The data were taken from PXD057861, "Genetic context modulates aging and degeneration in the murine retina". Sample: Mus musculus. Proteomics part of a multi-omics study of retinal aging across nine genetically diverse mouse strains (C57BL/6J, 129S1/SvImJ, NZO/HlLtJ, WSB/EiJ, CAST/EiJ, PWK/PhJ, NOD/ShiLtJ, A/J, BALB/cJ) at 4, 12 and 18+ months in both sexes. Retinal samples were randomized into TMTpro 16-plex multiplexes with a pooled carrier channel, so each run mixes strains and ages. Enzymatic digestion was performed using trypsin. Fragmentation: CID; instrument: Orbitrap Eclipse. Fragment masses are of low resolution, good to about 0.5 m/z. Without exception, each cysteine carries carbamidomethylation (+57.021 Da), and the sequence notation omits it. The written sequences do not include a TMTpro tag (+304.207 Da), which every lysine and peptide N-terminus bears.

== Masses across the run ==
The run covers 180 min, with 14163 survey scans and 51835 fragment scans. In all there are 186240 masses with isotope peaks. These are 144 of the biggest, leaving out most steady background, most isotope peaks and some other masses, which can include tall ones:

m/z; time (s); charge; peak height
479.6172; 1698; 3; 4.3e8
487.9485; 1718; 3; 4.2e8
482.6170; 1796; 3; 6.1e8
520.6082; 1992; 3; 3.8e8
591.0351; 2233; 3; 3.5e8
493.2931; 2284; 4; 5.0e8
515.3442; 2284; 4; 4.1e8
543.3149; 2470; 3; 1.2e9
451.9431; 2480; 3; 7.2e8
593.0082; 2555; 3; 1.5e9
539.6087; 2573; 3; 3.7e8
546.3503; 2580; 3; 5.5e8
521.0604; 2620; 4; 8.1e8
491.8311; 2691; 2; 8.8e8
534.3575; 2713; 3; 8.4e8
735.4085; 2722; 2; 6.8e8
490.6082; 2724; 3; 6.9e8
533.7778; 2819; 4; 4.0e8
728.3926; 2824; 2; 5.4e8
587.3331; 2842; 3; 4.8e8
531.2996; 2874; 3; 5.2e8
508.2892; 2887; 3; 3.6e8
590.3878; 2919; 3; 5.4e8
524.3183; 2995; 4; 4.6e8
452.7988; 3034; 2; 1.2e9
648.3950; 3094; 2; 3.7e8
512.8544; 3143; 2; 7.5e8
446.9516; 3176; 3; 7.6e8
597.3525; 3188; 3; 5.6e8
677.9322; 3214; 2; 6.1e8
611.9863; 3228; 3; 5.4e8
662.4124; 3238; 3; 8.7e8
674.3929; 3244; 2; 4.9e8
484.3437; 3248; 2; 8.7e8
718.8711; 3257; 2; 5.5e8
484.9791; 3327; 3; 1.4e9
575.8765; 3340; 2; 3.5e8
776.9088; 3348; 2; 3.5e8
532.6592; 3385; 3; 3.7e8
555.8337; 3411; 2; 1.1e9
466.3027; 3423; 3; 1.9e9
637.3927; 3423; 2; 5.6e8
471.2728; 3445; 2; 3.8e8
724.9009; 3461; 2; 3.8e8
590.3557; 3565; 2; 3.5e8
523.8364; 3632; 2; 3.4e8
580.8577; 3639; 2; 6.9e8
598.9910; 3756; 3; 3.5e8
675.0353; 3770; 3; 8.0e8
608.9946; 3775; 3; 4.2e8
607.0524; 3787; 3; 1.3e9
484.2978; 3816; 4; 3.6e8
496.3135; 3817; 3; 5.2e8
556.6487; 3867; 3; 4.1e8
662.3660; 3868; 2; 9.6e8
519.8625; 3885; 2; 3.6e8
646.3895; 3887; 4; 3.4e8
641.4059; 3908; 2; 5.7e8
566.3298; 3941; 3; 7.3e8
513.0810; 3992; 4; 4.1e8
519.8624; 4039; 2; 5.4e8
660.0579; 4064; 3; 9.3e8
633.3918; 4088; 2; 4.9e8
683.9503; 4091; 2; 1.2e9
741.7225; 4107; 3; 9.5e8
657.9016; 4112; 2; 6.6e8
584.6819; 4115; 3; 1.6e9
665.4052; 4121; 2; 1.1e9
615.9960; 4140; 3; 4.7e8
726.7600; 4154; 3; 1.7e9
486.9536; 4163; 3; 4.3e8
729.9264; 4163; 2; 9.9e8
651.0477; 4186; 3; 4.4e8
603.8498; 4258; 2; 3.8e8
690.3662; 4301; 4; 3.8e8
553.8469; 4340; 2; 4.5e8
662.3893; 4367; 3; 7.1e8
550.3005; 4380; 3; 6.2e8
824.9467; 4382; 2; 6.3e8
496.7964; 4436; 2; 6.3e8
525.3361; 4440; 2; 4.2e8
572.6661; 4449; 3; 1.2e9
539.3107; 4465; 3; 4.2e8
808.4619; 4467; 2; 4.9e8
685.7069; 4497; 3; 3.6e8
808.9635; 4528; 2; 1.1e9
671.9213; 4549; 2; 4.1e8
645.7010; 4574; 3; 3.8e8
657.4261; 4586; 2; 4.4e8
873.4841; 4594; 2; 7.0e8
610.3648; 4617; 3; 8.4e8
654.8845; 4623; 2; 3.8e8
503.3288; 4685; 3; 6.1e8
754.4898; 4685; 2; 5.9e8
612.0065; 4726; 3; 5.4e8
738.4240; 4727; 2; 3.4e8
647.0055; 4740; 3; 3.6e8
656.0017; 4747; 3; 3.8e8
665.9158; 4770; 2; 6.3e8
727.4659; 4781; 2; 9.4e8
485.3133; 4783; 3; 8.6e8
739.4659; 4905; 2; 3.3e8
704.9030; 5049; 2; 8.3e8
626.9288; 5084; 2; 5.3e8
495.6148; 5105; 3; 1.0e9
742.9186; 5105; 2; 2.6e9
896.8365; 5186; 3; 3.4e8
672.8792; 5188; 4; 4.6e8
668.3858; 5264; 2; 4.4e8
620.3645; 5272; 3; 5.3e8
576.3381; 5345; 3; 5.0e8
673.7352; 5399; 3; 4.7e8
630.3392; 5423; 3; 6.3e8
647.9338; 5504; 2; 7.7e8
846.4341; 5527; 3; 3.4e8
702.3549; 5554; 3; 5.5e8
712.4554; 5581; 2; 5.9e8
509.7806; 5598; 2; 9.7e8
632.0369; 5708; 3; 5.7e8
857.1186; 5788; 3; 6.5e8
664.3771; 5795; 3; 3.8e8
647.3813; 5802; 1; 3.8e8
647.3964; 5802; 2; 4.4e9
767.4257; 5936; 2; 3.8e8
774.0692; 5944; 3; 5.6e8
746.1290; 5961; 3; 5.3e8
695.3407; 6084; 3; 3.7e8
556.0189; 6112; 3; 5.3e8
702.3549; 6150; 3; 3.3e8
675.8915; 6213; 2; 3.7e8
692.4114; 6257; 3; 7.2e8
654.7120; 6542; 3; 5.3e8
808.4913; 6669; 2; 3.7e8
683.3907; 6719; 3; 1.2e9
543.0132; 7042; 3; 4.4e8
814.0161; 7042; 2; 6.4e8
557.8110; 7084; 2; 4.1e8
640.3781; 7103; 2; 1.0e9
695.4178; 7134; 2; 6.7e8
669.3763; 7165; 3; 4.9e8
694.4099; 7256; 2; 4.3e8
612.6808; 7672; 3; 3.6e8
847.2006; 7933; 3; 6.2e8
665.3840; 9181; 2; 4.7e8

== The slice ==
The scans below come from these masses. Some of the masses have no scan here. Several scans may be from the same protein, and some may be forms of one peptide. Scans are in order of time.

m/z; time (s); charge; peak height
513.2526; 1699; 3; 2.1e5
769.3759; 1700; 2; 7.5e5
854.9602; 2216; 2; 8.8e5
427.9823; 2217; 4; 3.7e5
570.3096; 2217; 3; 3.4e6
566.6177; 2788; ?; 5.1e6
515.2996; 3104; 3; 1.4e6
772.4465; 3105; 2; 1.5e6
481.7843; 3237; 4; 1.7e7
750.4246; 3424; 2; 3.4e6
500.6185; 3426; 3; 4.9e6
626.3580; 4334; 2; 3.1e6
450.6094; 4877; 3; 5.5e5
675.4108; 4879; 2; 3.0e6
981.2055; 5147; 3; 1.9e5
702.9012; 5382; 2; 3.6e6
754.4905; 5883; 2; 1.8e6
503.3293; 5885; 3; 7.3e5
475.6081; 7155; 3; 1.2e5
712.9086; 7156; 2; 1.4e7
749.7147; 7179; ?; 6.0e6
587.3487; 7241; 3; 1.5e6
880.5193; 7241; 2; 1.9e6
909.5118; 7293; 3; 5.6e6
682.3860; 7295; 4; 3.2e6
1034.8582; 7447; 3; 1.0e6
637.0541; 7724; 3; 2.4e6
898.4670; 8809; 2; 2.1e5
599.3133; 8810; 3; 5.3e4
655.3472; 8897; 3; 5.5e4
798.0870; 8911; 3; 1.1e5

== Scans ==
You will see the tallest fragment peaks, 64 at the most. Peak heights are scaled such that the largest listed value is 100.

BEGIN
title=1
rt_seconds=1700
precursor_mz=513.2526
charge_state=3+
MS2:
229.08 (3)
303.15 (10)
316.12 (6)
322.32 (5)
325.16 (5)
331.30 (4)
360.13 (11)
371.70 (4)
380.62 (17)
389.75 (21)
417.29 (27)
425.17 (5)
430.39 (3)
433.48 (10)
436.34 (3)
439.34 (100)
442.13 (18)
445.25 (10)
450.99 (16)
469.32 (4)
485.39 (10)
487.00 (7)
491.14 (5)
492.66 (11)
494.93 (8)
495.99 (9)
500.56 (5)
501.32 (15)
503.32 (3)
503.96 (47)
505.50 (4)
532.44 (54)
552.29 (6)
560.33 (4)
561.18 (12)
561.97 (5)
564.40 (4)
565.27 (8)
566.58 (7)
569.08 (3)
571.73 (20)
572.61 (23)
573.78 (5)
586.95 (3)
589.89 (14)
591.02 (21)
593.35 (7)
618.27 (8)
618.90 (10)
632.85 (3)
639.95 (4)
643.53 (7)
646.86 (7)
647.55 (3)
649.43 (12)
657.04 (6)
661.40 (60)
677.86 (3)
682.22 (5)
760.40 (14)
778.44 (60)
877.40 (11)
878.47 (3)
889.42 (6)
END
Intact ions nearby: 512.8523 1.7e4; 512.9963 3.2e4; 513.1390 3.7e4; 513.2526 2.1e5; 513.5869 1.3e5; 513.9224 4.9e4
Candidate peptides:
1. QSEEVEDGGGAR 99%
Source protein: Long-chain-fatty-acid--CoA ligase 6 (Acsl6, Q91WC3)
What each peak is:
303.15,y(3) +GAR
360.13,y(4) +G
417.29,y(5) +G
532.44,y(6) +D
661.40,y(7) +E
331.30,y(7) 2+
380.62,y(8) 2+ +V
889.42,y(9) +E
445.25,y(9) 2+
433.48,b(1) +Q
649.43,b(3) +SE
778.44,b(4) +E
877.40,b(5) +V
439.34,b(5) 2+
503.96,b(6) 2+ +E
561.18,b(7) 2+ +D
589.89,b(8) 2+ +G
618.27,b(9) 2+ +G
646.86,b(10) 2+ +G
503.32,b(2)-NH3
494.93,b(6)-H2O 2+
760.40,y(8) or b(4)-H2O
878.47,b(5) isotope

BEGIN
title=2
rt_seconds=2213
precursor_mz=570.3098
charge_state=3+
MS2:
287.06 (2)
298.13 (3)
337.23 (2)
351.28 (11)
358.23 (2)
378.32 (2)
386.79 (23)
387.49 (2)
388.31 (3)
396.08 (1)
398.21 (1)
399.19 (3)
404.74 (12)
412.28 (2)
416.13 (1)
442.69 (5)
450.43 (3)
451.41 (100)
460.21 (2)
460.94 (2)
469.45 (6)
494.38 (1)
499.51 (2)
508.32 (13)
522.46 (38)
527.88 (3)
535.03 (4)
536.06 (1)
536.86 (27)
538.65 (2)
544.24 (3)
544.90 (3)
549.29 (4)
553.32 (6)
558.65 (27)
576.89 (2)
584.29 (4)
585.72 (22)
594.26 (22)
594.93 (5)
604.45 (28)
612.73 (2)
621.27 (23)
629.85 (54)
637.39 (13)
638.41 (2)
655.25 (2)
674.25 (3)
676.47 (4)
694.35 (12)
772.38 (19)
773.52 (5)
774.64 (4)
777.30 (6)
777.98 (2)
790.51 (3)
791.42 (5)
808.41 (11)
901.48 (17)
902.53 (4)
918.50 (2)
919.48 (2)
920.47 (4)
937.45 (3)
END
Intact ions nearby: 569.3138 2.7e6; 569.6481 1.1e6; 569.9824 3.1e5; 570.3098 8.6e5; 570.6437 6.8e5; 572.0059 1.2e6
Candidate peptides:
1. ANNPAENGDAK 99%
Source protein: Non-histone chromosomal protein HMG-17 (Hmgn2, P09602)
What each peak is:
522.46,y(2) +AK
637.39,y(3) +D
694.35,y(4) +G
808.41,y(5) +N
404.74,y(5) 2+
937.45,y(6) +E
469.45,y(6) 2+
553.32,y(8) 2+ +PA
604.45,b(3) +ANN
351.28,b(4) 2+ +P
772.38,b(5) +A
386.79,b(5) 2+
901.48,b(6) +E
508.32,b(7) 2+ +N
536.86,b(8) 2+ +G
594.26,b(9) 2+ +D
629.85,b(10) 2+ +A
676.47,y(4)-H2O
451.41,y(1) or b(6) 2+
638.41,y(3) isotope
773.52,b(5) isotope
902.53,b(6) isotope

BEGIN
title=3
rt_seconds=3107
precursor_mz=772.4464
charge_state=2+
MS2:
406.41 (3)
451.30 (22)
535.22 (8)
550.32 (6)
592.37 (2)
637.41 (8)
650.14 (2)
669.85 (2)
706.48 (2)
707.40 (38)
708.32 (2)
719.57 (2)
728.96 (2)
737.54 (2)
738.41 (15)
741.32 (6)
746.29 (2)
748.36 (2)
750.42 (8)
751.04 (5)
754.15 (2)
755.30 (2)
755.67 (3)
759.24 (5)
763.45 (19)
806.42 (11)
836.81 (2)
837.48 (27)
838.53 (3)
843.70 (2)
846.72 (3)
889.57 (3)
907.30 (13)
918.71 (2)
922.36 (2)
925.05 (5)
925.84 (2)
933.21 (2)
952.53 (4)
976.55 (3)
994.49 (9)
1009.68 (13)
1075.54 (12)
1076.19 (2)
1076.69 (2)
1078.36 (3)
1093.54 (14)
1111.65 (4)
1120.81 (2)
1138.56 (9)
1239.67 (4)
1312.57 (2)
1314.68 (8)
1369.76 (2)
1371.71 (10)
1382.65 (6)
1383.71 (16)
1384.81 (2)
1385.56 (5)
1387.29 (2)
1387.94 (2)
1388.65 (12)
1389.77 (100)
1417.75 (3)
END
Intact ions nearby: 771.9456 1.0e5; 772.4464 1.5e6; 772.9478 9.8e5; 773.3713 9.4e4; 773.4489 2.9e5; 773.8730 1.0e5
Candidate peptides:
1. TEGDVTSVK 99%
Source protein: T-complex protein 1 subunit theta (Cct8, P42932)
What each peak is:
451.30,y(1) +K
550.32,y(2) +V
637.41,y(3) +S
738.41,y(4) +T
837.48,y(5) +V
952.53,y(6) +D
1009.68,y(7) +G
1138.56,y(8) +E
535.22,b(2) +TE
592.37,b(3) +G
707.40,b(4) +D
806.42,b(5) +V
907.30,b(6) +T
994.49,b(7) +S
1093.54,b(8) +V
889.57,b(6)-H2O
976.55,b(7)-H2O
1075.54,b(8)-H2O
763.45,p-H2O 2+
708.32,b(4) isotope
838.53,y(5) isotope

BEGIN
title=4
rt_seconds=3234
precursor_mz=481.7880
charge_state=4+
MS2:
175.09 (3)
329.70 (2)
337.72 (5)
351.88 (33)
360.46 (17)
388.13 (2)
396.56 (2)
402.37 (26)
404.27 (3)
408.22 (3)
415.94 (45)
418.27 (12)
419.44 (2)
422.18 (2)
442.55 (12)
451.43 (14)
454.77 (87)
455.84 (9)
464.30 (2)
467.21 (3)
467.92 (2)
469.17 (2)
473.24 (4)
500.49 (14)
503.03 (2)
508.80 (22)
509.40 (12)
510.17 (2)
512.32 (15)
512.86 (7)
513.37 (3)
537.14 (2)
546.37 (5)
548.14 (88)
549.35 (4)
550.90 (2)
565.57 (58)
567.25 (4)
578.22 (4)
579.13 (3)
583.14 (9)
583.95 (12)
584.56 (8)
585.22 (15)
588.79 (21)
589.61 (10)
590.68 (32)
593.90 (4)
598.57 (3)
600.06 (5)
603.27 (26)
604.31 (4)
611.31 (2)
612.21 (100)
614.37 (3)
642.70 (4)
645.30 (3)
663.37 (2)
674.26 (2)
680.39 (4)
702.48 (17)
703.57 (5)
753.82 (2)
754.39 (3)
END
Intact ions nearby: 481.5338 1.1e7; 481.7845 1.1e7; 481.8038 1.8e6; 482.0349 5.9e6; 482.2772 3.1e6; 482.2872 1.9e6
Candidate peptides:
1. IFHQADTSLKR 99%
Source protein: Long-chain-fatty-acid--CoA ligase 6 (Acsl6, Q91WC3)
What each peak is:
175.09,y(1) +R
454.77,y(5) 2+
512.32,y(6) 2+ +D
548.14,y(7) 2+ +A
612.21,y(8) 2+ +Q
680.39,y(9) 2+ +H
418.27,b(1) +I
565.57,b(2) +F
702.48,b(3) +H
351.88,b(3) 2+
415.94,b(4) 2+ +Q
451.43,b(5) 2+ +A
508.80,b(6) 2+ +D
442.55,b(5)-H2O 2+
419.44,b(1) isotope

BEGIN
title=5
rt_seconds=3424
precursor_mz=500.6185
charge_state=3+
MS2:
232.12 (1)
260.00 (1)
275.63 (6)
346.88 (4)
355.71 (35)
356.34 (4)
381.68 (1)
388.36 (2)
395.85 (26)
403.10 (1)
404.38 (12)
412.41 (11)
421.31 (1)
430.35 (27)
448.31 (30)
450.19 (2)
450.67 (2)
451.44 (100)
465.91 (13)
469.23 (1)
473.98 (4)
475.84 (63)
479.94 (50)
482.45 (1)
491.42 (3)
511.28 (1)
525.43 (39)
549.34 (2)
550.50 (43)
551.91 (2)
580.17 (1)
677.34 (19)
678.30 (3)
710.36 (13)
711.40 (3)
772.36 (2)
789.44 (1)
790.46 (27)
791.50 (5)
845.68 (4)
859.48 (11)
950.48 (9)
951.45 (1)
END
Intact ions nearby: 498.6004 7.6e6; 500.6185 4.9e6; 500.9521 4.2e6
Candidate peptides:
1. GEGEICVK 99%
Source protein: Long-chain-fatty-acid--CoA ligase 6 (Acsl6, Q91WC3)
What each peak is:
451.44,y(1) +K
550.50,y(2) +V
275.63,y(2) 2+
710.36,y(3) +C
355.71,y(3) 2+
412.41,y(4) 2+ +I
491.42,b(2) +GE
677.34,b(4) +GE
790.46,b(5) +I
395.85,b(5) 2+
950.48,b(6) +C
475.84,b(6) 2+
525.43,b(7) 2+ +V
678.30,b(4) isotope
711.40,y(3) isotope
791.50,b(5) isotope
951.45,b(6) isotope

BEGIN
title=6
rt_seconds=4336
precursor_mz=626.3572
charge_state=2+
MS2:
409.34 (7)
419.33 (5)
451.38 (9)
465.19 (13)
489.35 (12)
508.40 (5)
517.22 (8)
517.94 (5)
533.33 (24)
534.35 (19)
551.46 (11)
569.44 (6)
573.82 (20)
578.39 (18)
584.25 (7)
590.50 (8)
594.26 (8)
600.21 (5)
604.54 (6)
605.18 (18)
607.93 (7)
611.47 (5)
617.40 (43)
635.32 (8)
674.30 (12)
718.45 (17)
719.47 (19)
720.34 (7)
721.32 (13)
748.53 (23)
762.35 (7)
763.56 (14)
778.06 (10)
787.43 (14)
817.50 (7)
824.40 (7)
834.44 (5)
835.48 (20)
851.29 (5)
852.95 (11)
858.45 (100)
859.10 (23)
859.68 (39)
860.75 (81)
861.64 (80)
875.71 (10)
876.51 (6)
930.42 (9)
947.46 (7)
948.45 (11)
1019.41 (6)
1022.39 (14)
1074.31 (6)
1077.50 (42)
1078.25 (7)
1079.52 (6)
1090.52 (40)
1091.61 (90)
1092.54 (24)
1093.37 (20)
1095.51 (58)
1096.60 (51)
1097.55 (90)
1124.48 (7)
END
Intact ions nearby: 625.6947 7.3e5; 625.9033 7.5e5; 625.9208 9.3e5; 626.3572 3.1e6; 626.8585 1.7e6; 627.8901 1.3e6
Candidate peptides:
1. CLGISLER 90%
Source protein: N-acetylgalactosamine kinase (Galk2, Q68FH4)
What each peak is:
674.30,y(6)
787.43,y(7) +L
465.19,b(1) +C
578.39,b(2) +L
635.32,b(3) +G
748.53,b(4) +I
835.48,b(5) +S
948.45,b(6) +L
1077.50,b(7) +E
817.50,b(5)-H2O

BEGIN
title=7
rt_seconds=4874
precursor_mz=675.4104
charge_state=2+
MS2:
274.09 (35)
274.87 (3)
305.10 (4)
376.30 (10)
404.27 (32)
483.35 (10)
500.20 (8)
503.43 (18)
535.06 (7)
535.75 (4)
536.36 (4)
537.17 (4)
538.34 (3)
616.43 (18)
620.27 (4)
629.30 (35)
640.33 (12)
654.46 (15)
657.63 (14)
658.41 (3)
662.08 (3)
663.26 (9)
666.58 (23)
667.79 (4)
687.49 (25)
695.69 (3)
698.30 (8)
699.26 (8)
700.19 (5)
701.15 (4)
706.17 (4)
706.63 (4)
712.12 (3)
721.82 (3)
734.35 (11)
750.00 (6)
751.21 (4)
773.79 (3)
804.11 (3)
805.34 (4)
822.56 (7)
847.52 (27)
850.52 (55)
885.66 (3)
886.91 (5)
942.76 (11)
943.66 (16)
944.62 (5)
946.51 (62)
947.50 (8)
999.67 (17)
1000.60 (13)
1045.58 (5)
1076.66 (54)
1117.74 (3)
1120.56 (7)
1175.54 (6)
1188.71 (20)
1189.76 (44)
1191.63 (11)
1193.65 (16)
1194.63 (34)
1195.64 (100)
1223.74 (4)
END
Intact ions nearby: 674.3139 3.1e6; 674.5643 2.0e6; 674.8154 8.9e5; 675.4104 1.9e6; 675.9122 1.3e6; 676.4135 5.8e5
Candidate peptides:
1. VVLAYPEVR 99%
Source protein: ATP-dependent RNA helicase A (Dhx9, O70133)
What each peak is:
274.09,y(2) +VR
500.20,y(4) +PE
663.26,y(5) +Y
734.35,y(6) +A
847.52,y(7) +L
946.51,y(8) +V
404.27,b(1) +V
503.43,b(2) +V
616.43,b(3) +L
687.49,b(4) +A
850.52,b(5) +Y
1076.66,b(7) +PE
376.30,a(1)
822.56,a(5)
666.58,p-H2O 2+

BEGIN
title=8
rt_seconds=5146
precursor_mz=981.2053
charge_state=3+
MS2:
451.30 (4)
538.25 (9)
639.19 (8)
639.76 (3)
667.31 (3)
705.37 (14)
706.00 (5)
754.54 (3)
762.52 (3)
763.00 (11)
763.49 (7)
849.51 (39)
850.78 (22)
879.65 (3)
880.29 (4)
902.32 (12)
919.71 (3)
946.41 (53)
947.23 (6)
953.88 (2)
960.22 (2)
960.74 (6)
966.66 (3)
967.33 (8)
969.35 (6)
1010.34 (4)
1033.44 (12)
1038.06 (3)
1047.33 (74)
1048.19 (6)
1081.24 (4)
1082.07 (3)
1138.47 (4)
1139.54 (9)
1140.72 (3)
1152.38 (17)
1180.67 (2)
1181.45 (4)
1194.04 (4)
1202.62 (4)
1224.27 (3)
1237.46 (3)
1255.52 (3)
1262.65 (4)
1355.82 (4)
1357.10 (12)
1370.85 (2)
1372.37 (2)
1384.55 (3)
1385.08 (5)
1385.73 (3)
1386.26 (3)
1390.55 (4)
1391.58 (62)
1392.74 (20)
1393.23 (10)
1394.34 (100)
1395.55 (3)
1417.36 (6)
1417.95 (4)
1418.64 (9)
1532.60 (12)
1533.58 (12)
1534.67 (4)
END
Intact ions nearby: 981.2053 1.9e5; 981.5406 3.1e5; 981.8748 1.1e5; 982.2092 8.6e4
Candidate peptides:
1. GGFTLTEEYDDKQPLTSK 99%
Source protein: J domain-containing protein (Slc8a1, Q8BXB3)
What each peak is:
451.30,y(1) +K
538.25,y(2) +S
849.51,y(5) +PLT
705.37,y(7) 2+ +KQ
763.00,y(8) 2+ +D
902.32,y(10) 2+ +YD
966.66,y(11) 2+ +E
667.31,b(4)
1010.34,b(7) +LTE
1139.54,b(8) +E
1532.60,b(11) +YDD
1047.33,b(13) 2+ +KQ
1152.38,b(15) 2+ +PL
1202.62,b(16) 2+ +T
1140.72,b(8) isotope
1533.58,b(11) isotope

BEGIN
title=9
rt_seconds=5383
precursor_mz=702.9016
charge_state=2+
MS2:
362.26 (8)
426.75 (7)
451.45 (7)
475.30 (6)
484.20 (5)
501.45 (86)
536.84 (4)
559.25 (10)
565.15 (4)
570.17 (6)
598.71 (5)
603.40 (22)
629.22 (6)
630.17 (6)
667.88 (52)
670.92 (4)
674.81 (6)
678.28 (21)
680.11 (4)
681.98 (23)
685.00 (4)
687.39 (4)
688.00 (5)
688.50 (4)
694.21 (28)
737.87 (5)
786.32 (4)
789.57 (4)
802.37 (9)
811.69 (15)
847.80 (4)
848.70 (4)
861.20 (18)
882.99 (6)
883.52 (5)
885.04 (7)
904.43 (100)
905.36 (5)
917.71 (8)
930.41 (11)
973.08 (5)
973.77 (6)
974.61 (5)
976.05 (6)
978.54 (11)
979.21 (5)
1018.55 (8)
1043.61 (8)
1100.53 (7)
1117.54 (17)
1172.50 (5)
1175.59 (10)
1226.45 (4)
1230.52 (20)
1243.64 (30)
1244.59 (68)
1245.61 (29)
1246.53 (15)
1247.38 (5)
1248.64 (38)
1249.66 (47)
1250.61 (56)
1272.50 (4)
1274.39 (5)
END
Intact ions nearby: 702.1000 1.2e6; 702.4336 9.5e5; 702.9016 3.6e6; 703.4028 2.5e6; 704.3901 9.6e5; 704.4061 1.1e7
Candidate peptides:
1. GLQWDNVLR 99%
Source protein: N-acetylgalactosamine kinase (Galk2, Q68FH4)
What each peak is:
501.45,y(4)
802.37,y(6) +WD
930.41,y(7) +Q
1043.61,y(8) +L
362.26,b(1) +G
475.30,b(2) +L
603.40,b(3) +Q
789.57,b(4) +W
904.43,b(5) +D
1018.55,b(6) +N
1117.54,b(7) +V
1230.52,b(8) +L
484.20,y(4)-NH3
1100.53,b(7)-NH3
905.36,b(5) isotope

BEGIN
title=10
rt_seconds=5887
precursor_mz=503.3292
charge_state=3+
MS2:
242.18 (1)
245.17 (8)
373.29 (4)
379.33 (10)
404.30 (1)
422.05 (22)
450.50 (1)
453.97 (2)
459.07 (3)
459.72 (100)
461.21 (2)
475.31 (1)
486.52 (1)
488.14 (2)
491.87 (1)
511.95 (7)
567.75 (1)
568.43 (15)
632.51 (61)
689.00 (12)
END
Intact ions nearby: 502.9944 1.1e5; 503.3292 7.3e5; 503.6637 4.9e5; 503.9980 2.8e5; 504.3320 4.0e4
Candidate peptides:
1. VADKIQLI 99%
Source protein: Phosphoglycerate kinase 1 (Pgk1, P09411)
What each peak is:
245.17,y(2) +LI
373.29,y(3) +Q
459.72,y(5) 2+ +KI
404.30,b(1) +V
475.31,b(2) +A
511.95,b(4) 2+ +DK
568.43,b(5) 2+ +I
632.51,b(6) 2+ +Q
689.00,b(7) 2+ +L

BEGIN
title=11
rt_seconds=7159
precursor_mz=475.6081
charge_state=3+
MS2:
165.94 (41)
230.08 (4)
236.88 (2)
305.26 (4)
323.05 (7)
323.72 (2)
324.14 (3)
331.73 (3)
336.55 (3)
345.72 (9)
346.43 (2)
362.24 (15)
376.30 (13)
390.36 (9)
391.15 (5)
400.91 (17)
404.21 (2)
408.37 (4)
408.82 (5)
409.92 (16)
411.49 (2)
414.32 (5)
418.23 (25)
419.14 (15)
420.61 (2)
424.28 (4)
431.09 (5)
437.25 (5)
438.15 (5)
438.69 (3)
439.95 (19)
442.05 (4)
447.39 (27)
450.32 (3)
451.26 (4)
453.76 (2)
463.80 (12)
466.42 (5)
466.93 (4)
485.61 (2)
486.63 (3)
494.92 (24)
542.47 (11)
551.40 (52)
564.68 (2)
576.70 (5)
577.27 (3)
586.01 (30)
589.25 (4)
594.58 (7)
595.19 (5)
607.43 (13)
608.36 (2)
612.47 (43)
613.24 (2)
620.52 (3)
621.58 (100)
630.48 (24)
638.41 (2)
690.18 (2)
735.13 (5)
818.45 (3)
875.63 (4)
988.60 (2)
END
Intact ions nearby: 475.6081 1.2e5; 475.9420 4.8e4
Candidate peptides:
1. LGNTQGIISAF 99%
Source protein: ATP synthase peripheral stalk subunit OSCP, mitochondrial (Atp5po, Q9DB20)
What each peak is:
165.94,y(1) +F
437.25,y(4) +ISA
607.43,y(6) +GI
418.23,b(1) +L
345.72,b(4) 2+ +GNT
818.45,b(5) +Q
409.92,b(5) 2+
875.63,b(6) +G
438.15,b(6) 2+
988.60,b(7) +I
494.92,b(7) 2+
551.40,b(8) 2+ +I
630.48,b(10) 2+ +SA
400.91,b(5)-H2O 2+
542.47,b(8)-H2O 2+
586.01,b(9)-H2O 2+
621.58,b(10)-H2O 2+
390.36,a(1)
447.39,a(2)
608.36,y(6) isotope

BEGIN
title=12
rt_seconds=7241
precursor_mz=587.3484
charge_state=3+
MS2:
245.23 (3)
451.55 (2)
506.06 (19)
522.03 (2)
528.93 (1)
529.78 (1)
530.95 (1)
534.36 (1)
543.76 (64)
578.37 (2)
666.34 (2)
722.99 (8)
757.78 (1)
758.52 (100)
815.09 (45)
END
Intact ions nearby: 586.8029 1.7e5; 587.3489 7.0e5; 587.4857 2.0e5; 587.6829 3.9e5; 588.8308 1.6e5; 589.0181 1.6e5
Candidate peptides:
1. ALESPERPFLAIL 90%
Source protein: Phosphoglycerate kinase 1 (Pgk1, P09411)
What each peak is:
245.23,y(2) +IL
722.99,b(10) 2+
758.52,b(11) 2+ +A
506.06,b(11) 3+
815.09,b(12) 2+ +I

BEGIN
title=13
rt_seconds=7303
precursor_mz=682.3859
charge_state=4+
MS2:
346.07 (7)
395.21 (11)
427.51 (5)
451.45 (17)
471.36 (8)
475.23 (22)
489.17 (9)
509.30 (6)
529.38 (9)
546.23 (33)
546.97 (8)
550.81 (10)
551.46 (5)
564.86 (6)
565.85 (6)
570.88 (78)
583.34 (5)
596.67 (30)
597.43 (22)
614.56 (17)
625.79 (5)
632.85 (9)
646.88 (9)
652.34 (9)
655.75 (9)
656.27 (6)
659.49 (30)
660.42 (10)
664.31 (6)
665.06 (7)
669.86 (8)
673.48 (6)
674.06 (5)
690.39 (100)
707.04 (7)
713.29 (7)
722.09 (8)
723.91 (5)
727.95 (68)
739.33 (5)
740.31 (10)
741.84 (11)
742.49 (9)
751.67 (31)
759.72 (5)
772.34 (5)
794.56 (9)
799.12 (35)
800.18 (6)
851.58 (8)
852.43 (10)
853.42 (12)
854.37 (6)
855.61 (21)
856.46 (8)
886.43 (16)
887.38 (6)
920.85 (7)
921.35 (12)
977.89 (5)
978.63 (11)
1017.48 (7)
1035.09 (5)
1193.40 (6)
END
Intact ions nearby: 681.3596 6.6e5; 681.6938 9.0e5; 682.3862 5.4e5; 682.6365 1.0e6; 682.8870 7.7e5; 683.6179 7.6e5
Candidate peptides:
1. EKFSPLTANLMNLLAENGR 99%
Source protein: ATP synthase peripheral stalk subunit OSCP, mitochondrial (Atp5po, Q9DB20)
What each peak is:
346.07,y(3) +NGR
475.23,y(4) +E
546.23,y(5) +A
659.49,y(6) +L
772.34,y(7) +L
886.43,y(8) +N
1017.48,y(9) +M
509.30,y(9) 2+
565.85,y(10) 2+ +L
550.81,b(4) 2+
655.75,b(6) 2+ +PL
741.84,b(8) 2+ +TA
799.12,b(9) 2+ +N
855.61,b(10) 2+ +L
921.35,b(11) 2+ +M
660.42,y(6) isotope
887.38,y(8) isotope

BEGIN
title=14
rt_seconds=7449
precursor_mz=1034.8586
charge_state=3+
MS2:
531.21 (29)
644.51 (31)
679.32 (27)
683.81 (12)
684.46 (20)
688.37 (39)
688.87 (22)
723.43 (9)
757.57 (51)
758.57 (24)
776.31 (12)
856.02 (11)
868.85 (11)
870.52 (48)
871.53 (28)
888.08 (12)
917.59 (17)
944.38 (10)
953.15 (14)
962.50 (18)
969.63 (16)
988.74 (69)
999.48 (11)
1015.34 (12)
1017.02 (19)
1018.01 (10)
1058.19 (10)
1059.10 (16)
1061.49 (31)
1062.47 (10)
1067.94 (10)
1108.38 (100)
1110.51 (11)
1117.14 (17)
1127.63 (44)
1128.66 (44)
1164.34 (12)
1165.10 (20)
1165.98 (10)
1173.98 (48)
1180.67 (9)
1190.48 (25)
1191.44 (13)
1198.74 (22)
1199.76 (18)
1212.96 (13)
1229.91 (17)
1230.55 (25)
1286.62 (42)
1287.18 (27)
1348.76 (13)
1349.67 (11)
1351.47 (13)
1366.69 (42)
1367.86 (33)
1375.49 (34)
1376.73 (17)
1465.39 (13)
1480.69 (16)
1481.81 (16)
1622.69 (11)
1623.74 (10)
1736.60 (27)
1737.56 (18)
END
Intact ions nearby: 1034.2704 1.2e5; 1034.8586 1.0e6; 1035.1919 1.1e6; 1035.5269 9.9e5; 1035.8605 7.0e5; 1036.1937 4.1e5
Candidate peptides: no peptide assigned

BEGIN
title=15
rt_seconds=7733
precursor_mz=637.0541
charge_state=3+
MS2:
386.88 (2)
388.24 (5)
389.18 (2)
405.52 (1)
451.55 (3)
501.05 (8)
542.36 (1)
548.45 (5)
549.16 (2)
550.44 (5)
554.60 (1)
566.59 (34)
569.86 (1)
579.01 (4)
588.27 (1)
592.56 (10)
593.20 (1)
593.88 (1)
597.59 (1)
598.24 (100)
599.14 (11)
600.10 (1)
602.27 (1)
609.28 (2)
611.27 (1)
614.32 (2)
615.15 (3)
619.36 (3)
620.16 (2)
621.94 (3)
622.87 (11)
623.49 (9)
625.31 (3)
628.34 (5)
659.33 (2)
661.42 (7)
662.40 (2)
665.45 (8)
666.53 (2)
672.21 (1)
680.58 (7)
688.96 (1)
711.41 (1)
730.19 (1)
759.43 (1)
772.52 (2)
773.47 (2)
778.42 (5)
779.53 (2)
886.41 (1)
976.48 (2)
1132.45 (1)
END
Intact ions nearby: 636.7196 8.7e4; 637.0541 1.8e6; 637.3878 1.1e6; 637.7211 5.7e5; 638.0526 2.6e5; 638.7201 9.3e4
Candidate peptides:
1. IQLINNMLDKV 90%
Source protein: Phosphoglycerate kinase 1 (Pgk1, P09411)
What each peak is:
550.44,y(2) +KV
665.45,y(3) +D
778.42,y(4) +L
772.52,b(4)
501.05,b(6) 2+ +NN
566.59,b(7) 2+ +M
622.87,b(8) 2+ +L
680.58,b(9) 2+ +D
666.53,y(3) isotope
779.53,y(4) isotope

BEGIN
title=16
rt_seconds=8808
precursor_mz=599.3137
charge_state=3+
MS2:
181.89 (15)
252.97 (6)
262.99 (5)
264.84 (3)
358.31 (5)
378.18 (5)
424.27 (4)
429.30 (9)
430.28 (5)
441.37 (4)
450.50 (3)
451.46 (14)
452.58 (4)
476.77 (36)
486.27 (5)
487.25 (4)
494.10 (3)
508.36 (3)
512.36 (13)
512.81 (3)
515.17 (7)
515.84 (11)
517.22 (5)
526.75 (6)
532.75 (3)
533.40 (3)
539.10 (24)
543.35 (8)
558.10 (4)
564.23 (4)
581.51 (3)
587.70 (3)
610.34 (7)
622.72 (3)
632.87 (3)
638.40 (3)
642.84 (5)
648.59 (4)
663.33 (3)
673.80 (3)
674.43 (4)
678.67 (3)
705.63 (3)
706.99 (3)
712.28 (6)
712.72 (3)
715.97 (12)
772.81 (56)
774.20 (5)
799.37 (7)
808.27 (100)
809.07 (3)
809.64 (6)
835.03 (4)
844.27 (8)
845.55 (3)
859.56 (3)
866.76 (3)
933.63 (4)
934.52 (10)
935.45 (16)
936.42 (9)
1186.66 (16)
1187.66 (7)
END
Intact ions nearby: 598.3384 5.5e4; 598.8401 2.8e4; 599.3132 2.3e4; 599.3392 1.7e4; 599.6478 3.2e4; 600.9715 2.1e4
Candidate peptides:
1. LSFDNAAYPFLAY 90%
Source protein: Transferrin receptor protein 1 (Tfrc, Q62351)
What each peak is:
181.89,y(1) +Y
252.97,y(2) +A
610.34,y(5) +PFL
844.27,y(7) +AY
476.77,b(6) 2+
512.36,b(7) 2+ +A
1186.66,b(8) +Y
715.97,b(10) 2+ +PF
772.81,b(11) 2+ +L
808.27,b(12) 2+ +A
934.52,b(6)-H2O
935.45,b(6)-NH3
936.42,b(6)-NH3 isotope
1187.66,b(8) isotope

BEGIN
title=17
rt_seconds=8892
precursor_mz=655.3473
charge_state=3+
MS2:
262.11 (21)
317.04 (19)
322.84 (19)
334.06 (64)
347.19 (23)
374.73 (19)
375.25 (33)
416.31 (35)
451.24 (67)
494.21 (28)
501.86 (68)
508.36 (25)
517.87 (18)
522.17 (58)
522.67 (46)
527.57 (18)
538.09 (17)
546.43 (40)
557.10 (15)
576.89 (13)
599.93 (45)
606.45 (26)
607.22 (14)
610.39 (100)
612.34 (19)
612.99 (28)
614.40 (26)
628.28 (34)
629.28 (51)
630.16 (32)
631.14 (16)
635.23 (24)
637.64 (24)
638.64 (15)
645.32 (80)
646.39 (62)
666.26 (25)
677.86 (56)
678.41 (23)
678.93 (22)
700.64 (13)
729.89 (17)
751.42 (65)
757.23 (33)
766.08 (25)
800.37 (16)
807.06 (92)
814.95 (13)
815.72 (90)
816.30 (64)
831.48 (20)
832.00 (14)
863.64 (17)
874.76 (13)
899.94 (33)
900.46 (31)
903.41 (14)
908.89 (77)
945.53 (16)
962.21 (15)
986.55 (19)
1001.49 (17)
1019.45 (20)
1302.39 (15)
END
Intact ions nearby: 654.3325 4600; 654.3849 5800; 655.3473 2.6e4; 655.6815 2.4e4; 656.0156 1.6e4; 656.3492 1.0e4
Candidate peptides:
1. QIVWNGPVGVFEWE 99%
Source protein: Phosphoglycerate kinase 1 (Pgk1, P09411)
What each peak is:
334.06,y(2) +WE
610.39,y(4) +FE
1019.45,y(9)
546.43,b(2) +QI
645.32,b(3) +V
831.48,b(4) +W
945.53,b(5) +N
599.93,b(8) 2+ +GPV
628.28,b(9) 2+ +G
677.86,b(10) 2+ +V
751.42,b(11) 2+ +F
815.72,b(12) 2+ +E
908.89,b(13) 2+ +W
807.06,b(12)-H2O 2+
899.94,b(13)-H2O 2+

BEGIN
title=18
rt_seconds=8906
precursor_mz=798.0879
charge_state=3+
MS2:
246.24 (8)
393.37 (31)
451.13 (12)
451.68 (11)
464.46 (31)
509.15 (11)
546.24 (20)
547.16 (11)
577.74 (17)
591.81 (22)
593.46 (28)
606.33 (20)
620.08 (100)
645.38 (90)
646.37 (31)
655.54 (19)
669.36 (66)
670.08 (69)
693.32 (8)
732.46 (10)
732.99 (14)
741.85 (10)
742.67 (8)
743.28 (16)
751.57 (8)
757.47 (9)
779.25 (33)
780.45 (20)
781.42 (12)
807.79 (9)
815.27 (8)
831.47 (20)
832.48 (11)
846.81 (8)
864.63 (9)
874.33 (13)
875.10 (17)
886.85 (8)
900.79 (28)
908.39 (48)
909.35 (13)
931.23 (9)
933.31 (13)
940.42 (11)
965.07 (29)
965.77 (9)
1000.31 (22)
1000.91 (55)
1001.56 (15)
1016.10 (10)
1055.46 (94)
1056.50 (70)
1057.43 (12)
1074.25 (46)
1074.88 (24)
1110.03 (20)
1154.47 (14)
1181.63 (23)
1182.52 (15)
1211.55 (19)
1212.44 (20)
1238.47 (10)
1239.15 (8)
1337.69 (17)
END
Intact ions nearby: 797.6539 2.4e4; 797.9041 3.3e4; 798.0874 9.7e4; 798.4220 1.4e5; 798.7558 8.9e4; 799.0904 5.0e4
Relative to scan 17, the neutral mass is about 428.22 Da heavier. Recurring here: scan 17's b(2), b(3) and b(4). Moved by the same mass, divided by the ion's charge: scan 17's b(11) 2+ to 965.07 (b(14) 2+ here).
Candidate peptides:
1. QIVWN[-17.0265]GPVGVFEWEAFAR 90%
Source protein: Phosphoglycerate kinase 1 (Pgk1, P09411)
What each peak is:
246.24,y(2) +AR
393.37,y(3) +F
779.25,y(6) +WEA
908.39,y(7) +E
1055.46,y(8) +F
1154.47,y(9) +V
577.74,y(9) 2+
1211.55,y(10) +G
606.33,y(10) 2+
732.99,y(13) 2+ +GPV
874.33,y(15) 2+ +WN[-17.0265]
546.24,b(2) +QI
645.38,b(3) +V
831.47,b(4) +W
1181.63,b(8)
620.08,b(9) 2+ +G
1337.69,b(10) +V
669.36,b(10) 2+
900.79,b(13) 2+ +FEW
965.07,b(14) 2+ +E
1000.91,b(15) 2+ +A
1074.25,b(16) 2+ +F
1110.03,b(17) 2+ +A
646.37,b(3) isotope
832.48,b(4) isotope
909.35,y(7) isotope
1056.50,y(8) isotope
1182.52,b(8) isotope

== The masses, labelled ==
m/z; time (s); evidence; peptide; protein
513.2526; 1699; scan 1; QSEEVEDGGGAR; Acsl6
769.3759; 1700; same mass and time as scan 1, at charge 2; QSEEVEDGGGAR; Acsl6
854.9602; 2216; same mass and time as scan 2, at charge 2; ANNPAENGDAK; Hmgn2
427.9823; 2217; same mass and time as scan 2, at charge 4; ANNPAENGDAK; Hmgn2
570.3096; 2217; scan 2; ANNPAENGDAK; Hmgn2
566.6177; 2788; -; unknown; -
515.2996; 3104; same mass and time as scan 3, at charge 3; TEGDVTSVK; Cct8
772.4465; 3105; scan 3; TEGDVTSVK; Cct8
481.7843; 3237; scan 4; IFHQADTSLKR; Acsl6
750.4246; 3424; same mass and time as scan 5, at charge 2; GEGEICVK; Acsl6
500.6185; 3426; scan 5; GEGEICVK; Acsl6
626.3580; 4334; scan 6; CLGISLER; Galk2
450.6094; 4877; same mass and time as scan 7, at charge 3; VVLAYPEVR; Dhx9
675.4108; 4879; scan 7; VVLAYPEVR; Dhx9
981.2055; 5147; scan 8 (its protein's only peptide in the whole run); GGFTLTEEYDDKQPLTSK; Slc8a1 (rests on one peptide)
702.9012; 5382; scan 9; GLQWDNVLR; Galk2
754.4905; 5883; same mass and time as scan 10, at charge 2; VADKIQLI; Pgk1
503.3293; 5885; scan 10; VADKIQLI; Pgk1
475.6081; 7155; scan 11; LGNTQGIISAF; Atp5po
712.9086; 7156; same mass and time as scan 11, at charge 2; LGNTQGIISAF; Atp5po
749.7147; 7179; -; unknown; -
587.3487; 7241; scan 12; ALESPERPFLAIL; Pgk1
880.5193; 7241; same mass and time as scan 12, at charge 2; ALESPERPFLAIL; Pgk1
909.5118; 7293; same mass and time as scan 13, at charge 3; EKFSPLTANLMNLLAENGR; Atp5po
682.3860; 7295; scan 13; EKFSPLTANLMNLLAENGR; Atp5po
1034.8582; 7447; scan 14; unknown; -
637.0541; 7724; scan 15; IQLINNMLDKV; Pgk1
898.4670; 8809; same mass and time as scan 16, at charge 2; LSFDNAAYPFLAY; Tfrc
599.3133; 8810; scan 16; LSFDNAAYPFLAY; Tfrc
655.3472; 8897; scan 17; QIVWNGPVGVFEWE; Pgk1
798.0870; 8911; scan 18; QIVWN[-17.0265]GPVGVFEWEAFAR; Pgk1

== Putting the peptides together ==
- Scans 1, 4 and 5: 3 peptides of Long-chain-fatty-acid--CoA ligase 6 (Acsl6, Q91WC3). These scans cover residues 60-71, 377-387 and 504-511 of its 697 residues.
- Scans 6 and 9: 2 peptides of N-acetylgalactosamine kinase (Galk2, Q68FH4). These scans cover residues 259-267 and 303-310 of its 458 residues.
- Scans 10, 12, 15, 17 and 18: 5 peptides of Phosphoglycerate kinase 1 (Pgk1, P09411). These scans cover residues 200-212, 217-231 and 333-350 of its 417 residues.
- Scans 11 and 13: 2 peptides of ATP synthase peripheral stalk subunit OSCP, mitochondrial (Atp5po, Q9DB20). These scans cover residues 99-128 of its 213 residues.